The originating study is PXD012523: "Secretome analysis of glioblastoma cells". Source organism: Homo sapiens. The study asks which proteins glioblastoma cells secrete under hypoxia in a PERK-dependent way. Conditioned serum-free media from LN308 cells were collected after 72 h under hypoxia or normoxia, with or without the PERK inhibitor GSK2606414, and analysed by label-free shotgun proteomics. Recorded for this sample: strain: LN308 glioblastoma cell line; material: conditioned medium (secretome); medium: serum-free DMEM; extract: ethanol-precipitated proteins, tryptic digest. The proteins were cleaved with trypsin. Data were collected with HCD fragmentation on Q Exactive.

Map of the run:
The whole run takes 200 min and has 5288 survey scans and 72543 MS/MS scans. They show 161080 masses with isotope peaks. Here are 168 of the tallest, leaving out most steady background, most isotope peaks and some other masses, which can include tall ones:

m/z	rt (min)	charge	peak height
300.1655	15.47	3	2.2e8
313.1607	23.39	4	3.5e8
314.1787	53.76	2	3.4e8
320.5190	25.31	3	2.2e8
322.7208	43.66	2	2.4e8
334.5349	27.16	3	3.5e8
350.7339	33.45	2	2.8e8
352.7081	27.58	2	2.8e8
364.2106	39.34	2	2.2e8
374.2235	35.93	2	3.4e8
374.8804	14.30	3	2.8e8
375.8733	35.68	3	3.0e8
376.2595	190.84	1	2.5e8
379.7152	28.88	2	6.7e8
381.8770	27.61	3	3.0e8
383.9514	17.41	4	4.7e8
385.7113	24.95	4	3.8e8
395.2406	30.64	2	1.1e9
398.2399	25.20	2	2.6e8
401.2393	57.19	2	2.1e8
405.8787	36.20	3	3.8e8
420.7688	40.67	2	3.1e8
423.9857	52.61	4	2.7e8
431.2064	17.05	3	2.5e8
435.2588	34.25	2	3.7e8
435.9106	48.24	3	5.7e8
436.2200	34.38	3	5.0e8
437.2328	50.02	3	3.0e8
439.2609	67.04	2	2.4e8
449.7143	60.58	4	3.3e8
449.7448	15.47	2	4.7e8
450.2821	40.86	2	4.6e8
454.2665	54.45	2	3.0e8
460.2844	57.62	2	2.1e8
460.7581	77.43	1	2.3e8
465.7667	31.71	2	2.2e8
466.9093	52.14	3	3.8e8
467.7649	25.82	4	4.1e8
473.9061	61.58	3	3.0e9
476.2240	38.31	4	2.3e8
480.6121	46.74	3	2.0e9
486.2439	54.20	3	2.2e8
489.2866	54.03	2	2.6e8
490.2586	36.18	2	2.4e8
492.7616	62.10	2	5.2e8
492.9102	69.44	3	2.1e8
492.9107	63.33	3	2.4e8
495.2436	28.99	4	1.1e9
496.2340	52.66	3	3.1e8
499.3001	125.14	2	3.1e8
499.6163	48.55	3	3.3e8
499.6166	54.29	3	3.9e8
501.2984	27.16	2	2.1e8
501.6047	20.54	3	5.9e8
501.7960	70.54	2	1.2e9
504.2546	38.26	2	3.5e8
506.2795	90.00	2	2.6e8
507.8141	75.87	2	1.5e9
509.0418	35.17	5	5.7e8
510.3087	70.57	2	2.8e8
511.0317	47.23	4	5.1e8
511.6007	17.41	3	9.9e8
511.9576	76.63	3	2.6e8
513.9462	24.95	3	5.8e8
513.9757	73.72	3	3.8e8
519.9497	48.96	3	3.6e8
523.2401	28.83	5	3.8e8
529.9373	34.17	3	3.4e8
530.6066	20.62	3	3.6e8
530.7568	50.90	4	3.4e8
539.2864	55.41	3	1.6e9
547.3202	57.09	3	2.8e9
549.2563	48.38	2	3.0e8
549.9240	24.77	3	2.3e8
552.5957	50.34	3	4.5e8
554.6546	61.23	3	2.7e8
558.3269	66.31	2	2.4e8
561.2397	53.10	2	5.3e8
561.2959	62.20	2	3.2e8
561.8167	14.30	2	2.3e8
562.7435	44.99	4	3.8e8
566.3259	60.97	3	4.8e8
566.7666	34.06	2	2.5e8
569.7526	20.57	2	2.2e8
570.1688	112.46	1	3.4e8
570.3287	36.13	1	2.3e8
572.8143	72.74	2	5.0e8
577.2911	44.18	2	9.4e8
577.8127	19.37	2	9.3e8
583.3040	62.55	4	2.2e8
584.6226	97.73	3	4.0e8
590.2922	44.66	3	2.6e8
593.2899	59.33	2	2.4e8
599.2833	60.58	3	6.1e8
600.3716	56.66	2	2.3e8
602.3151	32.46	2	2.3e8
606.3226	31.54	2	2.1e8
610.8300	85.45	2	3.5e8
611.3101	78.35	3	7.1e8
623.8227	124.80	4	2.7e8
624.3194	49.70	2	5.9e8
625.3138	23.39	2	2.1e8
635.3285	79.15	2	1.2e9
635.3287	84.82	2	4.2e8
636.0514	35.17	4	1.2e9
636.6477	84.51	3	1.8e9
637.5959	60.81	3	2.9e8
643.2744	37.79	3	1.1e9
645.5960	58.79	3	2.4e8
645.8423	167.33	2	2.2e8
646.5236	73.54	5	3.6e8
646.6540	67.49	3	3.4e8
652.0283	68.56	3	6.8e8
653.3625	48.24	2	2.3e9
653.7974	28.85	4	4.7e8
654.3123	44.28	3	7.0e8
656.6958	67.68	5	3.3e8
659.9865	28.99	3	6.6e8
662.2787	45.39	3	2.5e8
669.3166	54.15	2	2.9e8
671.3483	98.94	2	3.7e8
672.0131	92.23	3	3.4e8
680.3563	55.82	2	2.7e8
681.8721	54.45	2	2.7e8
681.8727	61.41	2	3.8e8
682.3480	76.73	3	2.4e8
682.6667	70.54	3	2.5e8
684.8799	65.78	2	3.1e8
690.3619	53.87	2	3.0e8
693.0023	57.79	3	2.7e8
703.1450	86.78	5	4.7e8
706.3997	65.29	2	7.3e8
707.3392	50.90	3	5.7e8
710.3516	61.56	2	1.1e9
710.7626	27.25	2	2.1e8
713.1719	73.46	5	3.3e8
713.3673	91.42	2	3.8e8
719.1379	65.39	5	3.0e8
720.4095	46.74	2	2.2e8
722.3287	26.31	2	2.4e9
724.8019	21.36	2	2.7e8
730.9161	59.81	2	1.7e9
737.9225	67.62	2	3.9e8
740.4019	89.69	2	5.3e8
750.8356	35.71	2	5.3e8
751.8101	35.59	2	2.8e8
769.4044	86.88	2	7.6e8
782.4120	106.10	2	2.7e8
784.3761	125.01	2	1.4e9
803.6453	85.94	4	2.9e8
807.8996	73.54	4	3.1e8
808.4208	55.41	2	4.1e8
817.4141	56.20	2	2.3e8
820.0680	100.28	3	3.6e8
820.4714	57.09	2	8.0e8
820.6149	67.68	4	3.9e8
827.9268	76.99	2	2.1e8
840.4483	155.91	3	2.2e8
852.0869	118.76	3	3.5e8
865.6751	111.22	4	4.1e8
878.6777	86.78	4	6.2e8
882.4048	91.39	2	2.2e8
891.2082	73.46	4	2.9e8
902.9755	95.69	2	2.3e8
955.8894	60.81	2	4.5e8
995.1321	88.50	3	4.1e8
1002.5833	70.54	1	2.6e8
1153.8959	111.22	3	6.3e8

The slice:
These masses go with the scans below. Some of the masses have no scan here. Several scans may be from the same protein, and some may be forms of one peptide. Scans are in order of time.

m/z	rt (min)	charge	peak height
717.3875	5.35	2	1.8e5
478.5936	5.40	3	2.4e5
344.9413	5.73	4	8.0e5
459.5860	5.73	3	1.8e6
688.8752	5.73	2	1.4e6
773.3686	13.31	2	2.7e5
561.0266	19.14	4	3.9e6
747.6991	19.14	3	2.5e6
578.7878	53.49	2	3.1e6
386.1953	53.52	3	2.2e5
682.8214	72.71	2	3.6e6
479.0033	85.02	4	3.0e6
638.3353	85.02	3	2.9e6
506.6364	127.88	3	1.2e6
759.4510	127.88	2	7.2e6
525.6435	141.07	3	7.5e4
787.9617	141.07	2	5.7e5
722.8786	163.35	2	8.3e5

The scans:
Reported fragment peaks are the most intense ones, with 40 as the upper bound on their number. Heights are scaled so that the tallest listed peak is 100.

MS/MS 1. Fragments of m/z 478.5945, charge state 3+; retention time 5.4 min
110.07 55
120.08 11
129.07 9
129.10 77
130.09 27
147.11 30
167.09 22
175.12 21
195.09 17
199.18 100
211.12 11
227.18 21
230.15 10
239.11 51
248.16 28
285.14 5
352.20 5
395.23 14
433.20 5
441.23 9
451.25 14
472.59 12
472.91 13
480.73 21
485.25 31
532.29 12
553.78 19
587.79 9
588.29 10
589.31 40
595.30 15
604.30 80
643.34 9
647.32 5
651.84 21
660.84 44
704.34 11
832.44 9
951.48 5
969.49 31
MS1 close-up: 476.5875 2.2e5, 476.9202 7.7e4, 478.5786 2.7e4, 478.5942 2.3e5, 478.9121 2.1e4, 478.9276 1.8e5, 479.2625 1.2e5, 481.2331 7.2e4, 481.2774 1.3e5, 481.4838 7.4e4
Peptide candidates:
1. LLTHHKDH[Carbamidomethyl]FTK | low
2. LLTHHK[Carbamidomethyl]DHFTK | very low
3. LLTHH[Carbamidomethyl]KDHFTK | very low
The site of the modification is ambiguous.
Peak assignments for the first candidate:
110.07 55 imm. H
120.08 11 imm. F
129.07 9 unassigned
129.10 77 y1-H2O+
130.09 27 y1-NH3+
147.11 30 y1+
167.09 22 unassigned
175.12 21 unassigned
195.09 17 unassigned
199.18 100 a2+
211.12 11 TH-CO internal
227.18 21 b2+
230.15 10 y2-H2O+
239.11 51 TH internal
248.16 28 y2+
285.14 5 unassigned
352.20 5 LTH internal
395.23 14 y3+
433.20 5 unassigned
441.23 9 unassigned
451.25 14 unassigned
472.59 12 precursor-H2O+++
472.91 13 precursor-NH3+++
480.73 21 unassigned
485.25 31 y7++
532.29 12 unassigned
553.78 19 y8++
587.79 9 unassigned
588.29 10 unassigned
589.31 40 y4+
595.30 15 y9-H2O++
604.30 80 y9++
643.34 9 unassigned
647.32 5 unassigned
651.84 21 y10-H2O++
660.84 44 y10++
704.34 11 y5+
832.44 9 y6+
951.48 5 y7-H2O+
969.49 31 y7+

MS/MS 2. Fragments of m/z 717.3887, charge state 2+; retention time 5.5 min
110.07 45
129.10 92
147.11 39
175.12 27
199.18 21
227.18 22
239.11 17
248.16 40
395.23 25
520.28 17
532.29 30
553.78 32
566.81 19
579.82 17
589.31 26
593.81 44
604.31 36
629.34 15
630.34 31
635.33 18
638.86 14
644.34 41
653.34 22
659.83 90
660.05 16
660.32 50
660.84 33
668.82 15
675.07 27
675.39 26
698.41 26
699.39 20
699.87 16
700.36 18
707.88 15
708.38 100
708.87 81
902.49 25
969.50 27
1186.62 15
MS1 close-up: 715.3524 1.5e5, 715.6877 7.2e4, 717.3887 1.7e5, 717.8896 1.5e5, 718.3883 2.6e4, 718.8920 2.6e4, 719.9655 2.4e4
Peptide candidates:
1. LLTHH[Carbamidomethyl]KDHFTK | low
2. LLTHHK[Carbamidomethyl]DHFTK | very low
The site of the modification is ambiguous.
Peak assignments for the first candidate:
110.07 45 imm. H
129.10 92 y1-H2O+
147.11 39 y1+
175.12 27 unassigned
199.18 21 a2+
227.18 22 b2+
239.11 17 TH internal
248.16 40 y2+
395.23 25 y3+
520.28 17 b8++
532.29 30 y4+
553.78 32 y8++
566.81 19 unassigned
579.82 17 unassigned
589.31 26 unassigned
593.81 44 b9++
604.31 36 y9++
629.34 15 unassigned
630.34 31 unassigned
635.33 18 b10-H2O++
638.86 14 unassigned
644.34 41 b10++
653.34 22 unassigned
659.83 90 unassigned
660.05 16 unassigned
660.32 50 unassigned
660.84 33 y10++
668.82 15 unassigned
675.07 27 unassigned
675.39 26 unassigned
698.41 26 unassigned
699.39 20 unassigned
699.87 16 unassigned
700.36 18 unassigned
707.88 15 unassigned
708.38 100 precursor-H2O++
708.87 81 precursor-NH3++
902.49 25 b7+
969.50 27 y7+
1186.62 15 b9+

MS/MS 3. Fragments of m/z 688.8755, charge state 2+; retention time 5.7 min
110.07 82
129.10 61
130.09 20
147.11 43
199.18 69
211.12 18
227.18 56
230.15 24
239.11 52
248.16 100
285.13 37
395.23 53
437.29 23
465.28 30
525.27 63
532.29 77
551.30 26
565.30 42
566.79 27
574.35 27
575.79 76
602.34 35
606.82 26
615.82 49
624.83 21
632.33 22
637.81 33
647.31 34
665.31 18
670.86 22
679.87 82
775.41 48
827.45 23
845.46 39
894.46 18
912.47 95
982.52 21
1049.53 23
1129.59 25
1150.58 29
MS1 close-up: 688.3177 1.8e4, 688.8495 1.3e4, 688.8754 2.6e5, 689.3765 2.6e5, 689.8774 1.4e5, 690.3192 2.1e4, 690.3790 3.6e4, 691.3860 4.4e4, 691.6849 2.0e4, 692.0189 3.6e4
Peptide candidates:
1. LLTHHKDHFTK | high
Peak assignments:
110.07 82 imm. H
129.10 61 y1-H2O+
130.09 20 y1-NH3+
147.11 43 y1+
199.18 69 a2+
211.12 18 TH-CO internal
227.18 56 b2+
230.15 24 y2-H2O+
239.11 52 TH internal
248.16 100 y2+
285.13 37 HF internal
395.23 53 y3+
437.29 23 a4+
465.28 30 b4+
525.27 63 y8++
532.29 77 y4+
551.30 26 unassigned
565.30 42 b9++
566.79 27 y9-H2O++
574.35 27 a5+
575.79 76 y9++
602.34 35 b5+
606.82 26 b10-H2O++
615.82 49 b10++
624.83 21 unassigned
632.33 22 y10++
637.81 33 unassigned
647.31 34 y5+
665.31 18 unassigned
670.86 22 unassigned
679.87 82 precursor-H2O++
775.41 48 y6+
827.45 23 b7-H2O+
845.46 39 b7+
894.46 18 y7-H2O+
912.47 95 y7+
982.52 21 b8+
1049.53 23 y8+
1129.59 25 b9+
1150.58 29 y9+

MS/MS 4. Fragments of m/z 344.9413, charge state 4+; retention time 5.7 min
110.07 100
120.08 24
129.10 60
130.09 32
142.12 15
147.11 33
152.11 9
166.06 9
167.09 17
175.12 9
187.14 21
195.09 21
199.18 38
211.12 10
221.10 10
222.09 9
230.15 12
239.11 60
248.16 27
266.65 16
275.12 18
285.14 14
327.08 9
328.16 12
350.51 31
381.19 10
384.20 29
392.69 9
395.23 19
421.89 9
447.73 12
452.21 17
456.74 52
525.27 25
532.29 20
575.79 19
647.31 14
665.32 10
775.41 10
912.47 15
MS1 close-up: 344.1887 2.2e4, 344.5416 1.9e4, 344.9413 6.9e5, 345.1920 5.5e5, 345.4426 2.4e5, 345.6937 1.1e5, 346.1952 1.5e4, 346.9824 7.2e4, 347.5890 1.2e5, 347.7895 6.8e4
Same neutral mass as scan 3, at another charge and at about the same time. Shared peaks include that scan's y2+, y3+, y4+, y5+, y6+, y7+, y8++ and y9++.
Peptide candidates:
1. LLTHHKDHFTK | high
Peak assignments:
110.07 100 imm. H
120.08 24 imm. F
129.10 60 y1-H2O+
130.09 32 y1-NH3+
142.12 15 unassigned
147.11 33 y1+
152.11 9 unassigned
166.06 9 unassigned
167.09 17 unassigned
175.12 9 unassigned
187.14 21 unassigned
195.09 21 unassigned
199.18 38 a2+
211.12 10 TH-CO internal
221.10 10 TH-H2O internal
222.09 9 unassigned
230.15 12 y2-H2O+
239.11 60 TH internal
248.16 27 y2+
266.65 16 y4++
275.12 18 HH internal
285.14 14 HF internal
327.08 9 unassigned
328.16 12 unassigned
350.51 31 y8+++
381.19 10 HKD internal
384.20 29 y9+++
392.69 9 unassigned
395.23 19 y3+
421.89 9 y10+++
447.73 12 y7-H2O++
452.21 17 unassigned
456.74 52 y7++
525.27 25 y8++
532.29 20 y4+
575.79 19 y9++
647.31 14 y5+
665.32 10 unassigned
775.41 10 y6+
912.47 15 y7+

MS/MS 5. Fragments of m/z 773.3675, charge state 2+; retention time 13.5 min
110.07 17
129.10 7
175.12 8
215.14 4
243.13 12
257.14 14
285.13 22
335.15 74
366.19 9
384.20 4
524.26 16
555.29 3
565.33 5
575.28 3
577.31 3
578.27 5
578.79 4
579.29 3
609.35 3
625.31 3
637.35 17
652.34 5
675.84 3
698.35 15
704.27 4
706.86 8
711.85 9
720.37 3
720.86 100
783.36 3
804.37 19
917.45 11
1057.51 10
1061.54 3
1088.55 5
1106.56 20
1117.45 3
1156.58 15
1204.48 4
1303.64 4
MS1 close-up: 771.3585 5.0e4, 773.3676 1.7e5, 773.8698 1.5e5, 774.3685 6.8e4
Peptide candidates: not identified

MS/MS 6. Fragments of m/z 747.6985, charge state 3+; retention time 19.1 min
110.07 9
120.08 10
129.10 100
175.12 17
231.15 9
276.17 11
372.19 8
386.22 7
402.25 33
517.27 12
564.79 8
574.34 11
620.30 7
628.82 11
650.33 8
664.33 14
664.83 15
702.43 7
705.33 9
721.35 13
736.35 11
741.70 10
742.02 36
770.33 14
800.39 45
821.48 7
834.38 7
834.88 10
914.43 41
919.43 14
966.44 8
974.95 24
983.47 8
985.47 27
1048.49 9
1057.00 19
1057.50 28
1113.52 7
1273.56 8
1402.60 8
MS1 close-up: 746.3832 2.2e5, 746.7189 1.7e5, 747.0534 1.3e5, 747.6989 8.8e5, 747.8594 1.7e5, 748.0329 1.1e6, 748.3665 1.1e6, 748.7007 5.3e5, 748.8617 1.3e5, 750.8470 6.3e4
Peptide candidates:
1. KFQGIKHEC[Carbamidomethyl]QANGPEDLNR | high
Peak assignments:
110.07 9 imm. H
120.08 10 imm. F
129.10 100 unassigned
175.12 17 y1+
231.15 9 unassigned
276.17 11 b2+
372.19 8 y6++
386.22 7 b3-H2O+
402.25 33 y3+
517.27 12 y4+
564.79 8 b9++
574.34 11 b5+
620.30 7 b10-NH3++
628.82 11 b10++
650.33 8 unassigned
664.33 14 b11++
664.83 15 b11++ isotope
702.43 7 b6+
705.33 9 unassigned
721.35 13 b12++
736.35 11 unassigned
741.70 10 unassigned
742.02 36 precursor-NH3+++
770.33 14 y13++
800.39 45 y7+
821.48 7 b7-H2O+
834.38 7 y14++
834.88 10 y14++ isotope
914.43 41 y8+
919.43 14 y16++
966.44 8 unassigned
974.95 24 y17-NH3++
983.47 8 y17++
985.47 27 y9+
1048.49 9 y18-NH3++
1057.00 19 y18++
1057.50 28 y18++ isotope
1113.52 7 y10+
1273.56 8 y11+
1402.60 8 y12+

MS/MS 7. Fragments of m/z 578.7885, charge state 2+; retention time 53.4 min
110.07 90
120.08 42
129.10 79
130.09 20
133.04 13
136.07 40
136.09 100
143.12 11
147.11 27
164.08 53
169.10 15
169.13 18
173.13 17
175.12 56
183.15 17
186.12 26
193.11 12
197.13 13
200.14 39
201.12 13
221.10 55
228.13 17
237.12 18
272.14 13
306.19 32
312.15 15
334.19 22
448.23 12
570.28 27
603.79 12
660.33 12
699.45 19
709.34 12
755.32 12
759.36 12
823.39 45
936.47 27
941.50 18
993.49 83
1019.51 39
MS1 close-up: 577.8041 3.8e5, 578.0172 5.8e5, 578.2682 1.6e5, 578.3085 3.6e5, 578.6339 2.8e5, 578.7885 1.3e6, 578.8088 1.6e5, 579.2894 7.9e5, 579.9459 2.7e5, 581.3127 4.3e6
Peptide candidates:
1. [Delta:H(2)C(2)]-HGINC[Carbamidomethyl]FINR | fairly high
Peak assignments:
110.07 90 imm. H
120.08 42 imm. F
129.10 79 unassigned
130.09 20 unassigned
133.04 13 imm. C(cam)
136.07 40 unassigned
136.09 100 a1+
143.12 11 unassigned
147.11 27 unassigned
164.08 53 b1+
169.10 15 unassigned
169.13 18 unassigned
173.13 17 unassigned
175.12 56 y1+
183.15 17 unassigned
186.12 26 unassigned
193.11 12 a2+
197.13 13 unassigned
200.14 39 IN-CO internal
201.12 13 unassigned
221.10 55 b2+
228.13 17 IN internal
237.12 18 unassigned
272.14 13 y2-NH3+
306.19 32 a3+
312.15 15 unassigned
334.19 22 b3+
448.23 12 b4+
570.28 27 precursor-NH3++
603.79 12 unassigned
660.33 12 unassigned
699.45 19 unassigned
709.34 12 y5+
755.32 12 b6+
759.36 12 unassigned
823.39 45 y6+
936.47 27 y7+
941.50 18 unassigned
993.49 83 y8+
1019.51 39 unassigned

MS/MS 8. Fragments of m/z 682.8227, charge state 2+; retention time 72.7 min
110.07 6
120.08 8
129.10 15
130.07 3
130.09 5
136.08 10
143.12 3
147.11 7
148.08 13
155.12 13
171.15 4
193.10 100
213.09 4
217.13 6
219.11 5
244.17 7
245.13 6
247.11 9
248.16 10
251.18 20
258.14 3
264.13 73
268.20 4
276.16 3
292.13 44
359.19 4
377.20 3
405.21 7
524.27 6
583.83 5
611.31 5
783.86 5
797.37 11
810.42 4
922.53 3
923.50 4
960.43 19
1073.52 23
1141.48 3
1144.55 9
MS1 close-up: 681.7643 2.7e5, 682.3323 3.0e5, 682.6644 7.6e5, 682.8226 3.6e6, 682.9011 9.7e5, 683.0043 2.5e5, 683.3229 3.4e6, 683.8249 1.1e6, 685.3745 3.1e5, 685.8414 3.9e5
Peptide candidates:
1. [Carbamidomethyl]-YALYDASFETK | fairly high
Peak assignments:
110.07 6 unassigned
120.08 8 imm. F
129.10 15 y1-H2O+
130.07 3 unassigned
130.09 5 y1-NH3+
136.08 10 imm. Y
143.12 3 unassigned
147.11 7 y1+
148.08 13 unassigned
155.12 13 unassigned
171.15 4 unassigned
193.10 100 a1+
213.09 4 unassigned
217.13 6 unassigned
219.11 5 unassigned
244.17 7 unassigned
245.13 6 unassigned
247.11 9 unassigned
248.16 10 y2+
251.18 20 unassigned
258.14 3 unassigned
264.13 73 a2+
268.20 4 unassigned
276.16 3 unassigned
292.13 44 b2+
359.19 4 y3-H2O+
377.20 3 y3+
405.21 7 b3+
524.27 6 y4+
583.83 5 unassigned
611.31 5 y5+
783.86 5 unassigned
797.37 11 y7+
810.42 4 unassigned
922.53 3 unassigned
923.50 4 unassigned
960.43 19 y8+
1073.52 23 y9+
1141.48 3 unassigned
1144.55 9 y10+

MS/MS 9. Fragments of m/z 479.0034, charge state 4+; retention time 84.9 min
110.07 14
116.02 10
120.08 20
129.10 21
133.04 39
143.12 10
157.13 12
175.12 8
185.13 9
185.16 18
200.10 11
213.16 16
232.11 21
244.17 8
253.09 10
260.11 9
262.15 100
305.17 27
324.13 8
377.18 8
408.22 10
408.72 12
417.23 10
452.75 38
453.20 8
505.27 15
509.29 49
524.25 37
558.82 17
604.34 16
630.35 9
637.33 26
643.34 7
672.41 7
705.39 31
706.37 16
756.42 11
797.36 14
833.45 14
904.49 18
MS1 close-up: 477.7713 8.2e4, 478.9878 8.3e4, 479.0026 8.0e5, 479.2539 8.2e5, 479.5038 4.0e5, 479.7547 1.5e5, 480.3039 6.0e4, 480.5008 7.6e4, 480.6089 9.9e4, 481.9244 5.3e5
Peptide candidates:
1. SLHDALC[Carbamidomethyl]VLAQTVKDSR | high
Peak assignments:
110.07 14 imm. H
116.02 10 unassigned
120.08 20 unassigned
129.10 21 unassigned
133.04 39 imm. C(cam)
143.12 10 unassigned
157.13 12 AL-CO internal
175.12 8 y1+
185.13 9 AL internal
185.16 18 VL-CO internal
200.10 11 AQ internal
213.16 16 VL internal
232.11 21 C[Carbamidomethyl]V-CO internal
244.17 8 unassigned
253.09 10 HD internal
260.11 9 C[Carbamidomethyl]V internal
262.15 100 y2+
305.17 27 unassigned
324.13 8 HDA internal
377.18 8 y3+
408.22 10 y7-H2O++
408.72 12 y7-NH3++
417.23 10 y7++
452.75 38 y8++
453.20 8 b4+
505.27 15 y4+
509.29 49 y9++
524.25 37 b5+
558.82 17 y10++
604.34 16 y5+
630.35 9 unassigned
637.33 26 b6+
643.34 7 unassigned
672.41 7 unassigned
705.39 31 y6+
706.37 16 unassigned
756.42 11 unassigned
797.36 14 b7+
833.45 14 y7+
904.49 18 y8+

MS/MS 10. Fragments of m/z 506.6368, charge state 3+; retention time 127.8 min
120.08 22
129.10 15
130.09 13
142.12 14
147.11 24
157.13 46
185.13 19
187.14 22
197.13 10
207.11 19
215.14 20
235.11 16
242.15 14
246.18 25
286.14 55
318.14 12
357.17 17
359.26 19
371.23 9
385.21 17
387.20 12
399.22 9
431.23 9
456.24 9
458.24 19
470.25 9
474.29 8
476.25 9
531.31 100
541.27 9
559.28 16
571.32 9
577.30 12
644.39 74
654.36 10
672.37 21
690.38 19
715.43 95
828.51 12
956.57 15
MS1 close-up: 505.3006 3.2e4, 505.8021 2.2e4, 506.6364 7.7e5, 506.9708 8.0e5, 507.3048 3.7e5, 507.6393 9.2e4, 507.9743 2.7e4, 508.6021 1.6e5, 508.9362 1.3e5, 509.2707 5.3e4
Peptide candidates:
1. LTSFIGAIAIGDLVK | high
Peak assignments:
120.08 22 imm. F
129.10 15 y1-H2O+
130.09 13 y1-NH3+
142.12 14 unassigned
147.11 24 y1+
157.13 46 AI-CO internal
185.13 19 AI internal
187.14 22 a2+
197.13 10 b2-H2O+
207.11 19 SF-CO internal
215.14 20 b2+
235.11 16 SF internal
242.15 14 IGA internal
246.18 25 y2+
286.14 55 IGD internal
318.14 12 unassigned
357.17 17 AIGD internal
359.26 19 y3+
371.23 9 unassigned
385.21 17 GDLV internal
387.20 12 unassigned
399.22 9 IGDL internal
431.23 9 b4-H2O+
456.24 9 unassigned
458.24 19 unassigned
470.25 9 unassigned
474.29 8 y4+
476.25 9 unassigned
531.31 100 y5+
541.27 9 unassigned
559.28 16 unassigned
571.32 9 unassigned
577.30 12 unassigned
644.39 74 y6+
654.36 10 unassigned
672.37 21 b7-H2O+
690.38 19 b7+
715.43 95 y7+
828.51 12 y8+
956.57 15 y10+

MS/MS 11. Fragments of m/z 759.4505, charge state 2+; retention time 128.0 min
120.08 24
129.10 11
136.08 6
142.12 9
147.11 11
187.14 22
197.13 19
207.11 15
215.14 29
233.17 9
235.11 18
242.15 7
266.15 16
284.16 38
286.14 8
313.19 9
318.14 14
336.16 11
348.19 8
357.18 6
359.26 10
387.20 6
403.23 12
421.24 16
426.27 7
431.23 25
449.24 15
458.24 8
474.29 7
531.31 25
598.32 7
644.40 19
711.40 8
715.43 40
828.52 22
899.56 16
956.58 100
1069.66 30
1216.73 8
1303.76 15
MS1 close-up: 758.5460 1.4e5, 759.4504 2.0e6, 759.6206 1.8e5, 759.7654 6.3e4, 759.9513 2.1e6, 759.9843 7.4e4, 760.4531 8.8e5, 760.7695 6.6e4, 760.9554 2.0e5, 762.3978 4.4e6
The same neutral mass as scan 10, in a different charge state and at about the same time. Shared peaks include that scan's y1+, y3+, y4+, y5+, y6+, y7+, y8+ and y10+.
Peptide candidates:
1. LTSFIGAIAIGDLVK | high
Peak assignments:
120.08 24 imm. F
129.10 11 y1-H2O+
136.08 6 unassigned
142.12 9 unassigned
147.11 11 y1+
187.14 22 a2+
197.13 19 b2-H2O+
207.11 15 SF-CO internal
215.14 29 b2+
233.17 9 unassigned
235.11 18 SF internal
242.15 7 IGA internal
266.15 16 unassigned
284.16 38 b3-H2O+
286.14 8 IGD internal
313.19 9 GAIA internal
318.14 14 TSF-H2O internal
336.16 11 TSF internal
348.19 8 SFI internal
357.18 6 AIGD internal
359.26 10 y3+
387.20 6 unassigned
403.23 12 unassigned
421.24 16 a4+
426.27 7 unassigned
431.23 25 b4-H2O+
449.24 15 b4+
458.24 8 unassigned
474.29 7 y4+
531.31 25 y5+
598.32 7 unassigned
644.40 19 y6+
711.40 8 unassigned
715.43 40 y7+
828.52 22 y8+
899.56 16 y9+
956.58 100 y10+
1069.66 30 y11+
1216.73 8 y12+
1303.76 15 y13+

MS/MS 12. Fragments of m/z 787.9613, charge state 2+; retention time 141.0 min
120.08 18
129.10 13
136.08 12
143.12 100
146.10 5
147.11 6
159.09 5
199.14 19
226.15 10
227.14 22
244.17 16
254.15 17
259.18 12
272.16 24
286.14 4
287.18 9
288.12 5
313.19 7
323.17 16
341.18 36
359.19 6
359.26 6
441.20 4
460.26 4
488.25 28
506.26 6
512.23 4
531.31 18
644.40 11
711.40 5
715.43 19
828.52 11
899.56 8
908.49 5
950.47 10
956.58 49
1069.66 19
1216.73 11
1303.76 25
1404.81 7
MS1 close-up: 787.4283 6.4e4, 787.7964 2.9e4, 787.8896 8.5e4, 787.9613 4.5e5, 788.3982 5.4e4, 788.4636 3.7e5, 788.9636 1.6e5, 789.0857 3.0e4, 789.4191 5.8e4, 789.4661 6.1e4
Compared with scan 10, this peptide measures about 57.02 Da heavier. Recurring here: scan 10's y1+, y3+, y5+, y6+, y7+, y8+ and y10+. Shifted by that mass: scan 10's b2+ to 272.16.
Peptide candidates:
1. [Carbamidomethyl]-LTSFIGAIAIGDLVK | fairly high
Peak assignments:
120.08 18 imm. F
129.10 13 y1-H2O+
136.08 12 unassigned
143.12 100 a1+
146.10 5 unassigned
147.11 6 y1+
159.09 5 unassigned
199.14 19 unassigned
226.15 10 unassigned
227.14 22 unassigned
244.17 16 a2+
254.15 17 b2-H2O+
259.18 12 unassigned
272.16 24 b2+
286.14 4 IGD internal
287.18 9 unassigned
288.12 5 unassigned
313.19 7 GAIA internal
323.17 16 unassigned
341.18 36 b3-H2O+
359.19 6 b3+
359.26 6 y3+
441.20 4 unassigned
460.26 4 unassigned
488.25 28 b4-H2O+
506.26 6 b4+
512.23 4 unassigned
531.31 18 y5+
644.40 11 y6+
711.40 5 unassigned
715.43 19 y7+
828.52 11 y8+
899.56 8 y9+
908.49 5 unassigned
950.47 10 unassigned
956.58 49 y10+
1069.66 19 y11+
1216.73 11 y12+
1303.76 25 y13+
1404.81 7 y14+

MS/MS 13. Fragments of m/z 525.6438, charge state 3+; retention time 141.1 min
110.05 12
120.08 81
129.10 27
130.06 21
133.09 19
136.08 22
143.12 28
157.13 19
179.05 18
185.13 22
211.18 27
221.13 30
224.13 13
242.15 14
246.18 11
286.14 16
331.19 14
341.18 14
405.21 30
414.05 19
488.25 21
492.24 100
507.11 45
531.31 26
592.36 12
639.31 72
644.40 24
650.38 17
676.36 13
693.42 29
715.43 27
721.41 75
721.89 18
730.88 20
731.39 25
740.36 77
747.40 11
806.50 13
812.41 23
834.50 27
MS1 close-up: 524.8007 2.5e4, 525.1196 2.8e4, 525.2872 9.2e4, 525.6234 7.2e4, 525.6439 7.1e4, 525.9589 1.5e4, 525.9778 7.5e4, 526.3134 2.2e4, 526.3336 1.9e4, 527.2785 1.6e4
Peptide candidates:
1. [Carbamidomethyl]-LTSFIGAIAIGDLVK | low
Peak assignments:
110.05 12 unassigned
120.08 81 imm. F
129.10 27 y1-H2O+
130.06 21 unassigned
133.09 19 unassigned
136.08 22 unassigned
143.12 28 a1+
157.13 19 unassigned
179.05 18 unassigned
185.13 22 unassigned
211.18 27 unassigned
221.13 30 unassigned
224.13 13 unassigned
242.15 14 IGA internal
246.18 11 y2+
286.14 16 IGD internal
331.19 14 a3+
341.18 14 b3-H2O+
405.21 30 SFIG internal
414.05 19 unassigned
488.25 21 b4-H2O+
492.24 100 unassigned
507.11 45 unassigned
531.31 26 y5+
592.36 12 unassigned
639.31 72 unassigned
644.40 24 y6+
650.38 17 unassigned
676.36 13 b6+
693.42 29 unassigned
715.43 27 y7+
721.41 75 unassigned
721.89 18 unassigned
730.88 20 unassigned
731.39 25 unassigned
740.36 77 unassigned
747.40 11 b7+
806.50 13 unassigned
812.41 23 unassigned
834.50 27 unassigned

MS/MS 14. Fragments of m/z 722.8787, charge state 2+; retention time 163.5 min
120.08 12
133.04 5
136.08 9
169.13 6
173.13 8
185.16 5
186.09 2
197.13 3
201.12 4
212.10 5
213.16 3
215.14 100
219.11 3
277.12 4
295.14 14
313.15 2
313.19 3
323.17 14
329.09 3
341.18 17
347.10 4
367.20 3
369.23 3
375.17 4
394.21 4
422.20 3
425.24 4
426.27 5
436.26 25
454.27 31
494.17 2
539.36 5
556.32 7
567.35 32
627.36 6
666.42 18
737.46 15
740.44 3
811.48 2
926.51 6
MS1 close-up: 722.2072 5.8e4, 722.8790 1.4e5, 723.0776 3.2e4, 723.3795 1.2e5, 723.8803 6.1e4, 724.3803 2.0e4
Peptide candidates:
1. [Delta:H(2)C(2)]-LGGSLIVAFEGC[Carbamidomethyl]PV | fairly high
Peak assignments:
120.08 12 imm. F
133.04 5 imm. C(cam)
136.08 9 unassigned
169.13 6 a2+
173.13 8 SL-CO internal
185.16 5 IV-CO internal
186.09 2 unassigned
197.13 3 b2+
201.12 4 SL internal
212.10 5 unassigned
213.16 3 IV internal
215.14 100 y2+
219.11 3 AF internal
277.12 4 FE internal
295.14 14 unassigned
313.15 2 unassigned
313.19 3 a4+
323.17 14 b4-H2O+
329.09 3 EGC[Carbamidomethyl]-H2O internal
341.18 17 b4+
347.10 4 EGC[Carbamidomethyl] internal
367.20 3 unassigned
369.23 3 unassigned
375.17 4 y3+
394.21 4 unassigned
422.20 3 unassigned
425.24 4 unassigned
426.27 5 a5+
436.26 25 b5-H2O+
454.27 31 b5+
494.17 2 FEGC[Carbamidomethyl] internal
539.36 5 a6+
556.32 7 unassigned
567.35 32 b6+
627.36 6 unassigned
666.42 18 b7+
737.46 15 b8+
740.44 3 unassigned
811.48 2 unassigned
926.51 6 unassigned

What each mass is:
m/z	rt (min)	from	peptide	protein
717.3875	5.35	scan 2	LLTHH[Carbamidomethyl]KDHFTK (uncertain)	CCT2, if the peptide is right
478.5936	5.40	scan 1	LLTHHKDH[Carbamidomethyl]FTK (uncertain)	CCT2, if the peptide is right
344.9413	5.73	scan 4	LLTHHKDHFTK	CCT2
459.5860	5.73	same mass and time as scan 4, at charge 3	LLTHHKDHFTK	CCT2
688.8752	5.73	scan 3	LLTHHKDHFTK	CCT2
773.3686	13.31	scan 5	unknown	-
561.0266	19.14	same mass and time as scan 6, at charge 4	KFQGIKHEC[Carbamidomethyl]QANGPEDLNR	DSTN
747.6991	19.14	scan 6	KFQGIKHEC[Carbamidomethyl]QANGPEDLNR	DSTN
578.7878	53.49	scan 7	[Delta:H(2)C(2)]-HGINC[Carbamidomethyl]FINR	CCT2
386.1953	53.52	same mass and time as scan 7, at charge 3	[Delta:H(2)C(2)]-HGINC[Carbamidomethyl]FINR	CCT2
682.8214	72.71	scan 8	[Carbamidomethyl]-YALYDASFETK	DSTN
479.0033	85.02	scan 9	SLHDALC[Carbamidomethyl]VLAQTVKDSR	CCT2
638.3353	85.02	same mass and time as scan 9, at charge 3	SLHDALC[Carbamidomethyl]VLAQTVKDSR	CCT2
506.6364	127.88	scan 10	LTSFIGAIAIGDLVK	CCT2
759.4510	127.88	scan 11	LTSFIGAIAIGDLVK	CCT2
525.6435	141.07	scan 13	[Carbamidomethyl]-LTSFIGAIAIGDLVK (only a guess)	CCT2, if the peptide is right
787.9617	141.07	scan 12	[Carbamidomethyl]-LTSFIGAIAIGDLVK	CCT2
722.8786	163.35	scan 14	[Delta:H(2)C(2)]-LGGSLIVAFEGC[Carbamidomethyl]PV	DSTN

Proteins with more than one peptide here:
- Scans 3, 4, 7, 9, 10, 11 and 12: 4 peptides of T-complex protein 1 subunit beta (CCT2, P78371). These scans cover residues 26-40, 171-181, 285-293 and 389-405 of its 535 residues. Scans 1, 2 and 13 may belong here too.
- Scans 6, 8 and 14: 3 peptides of Destrin (DSTN, P60981). These scans cover residues 82-92, 127-145 and 152-165 of its 165 residues.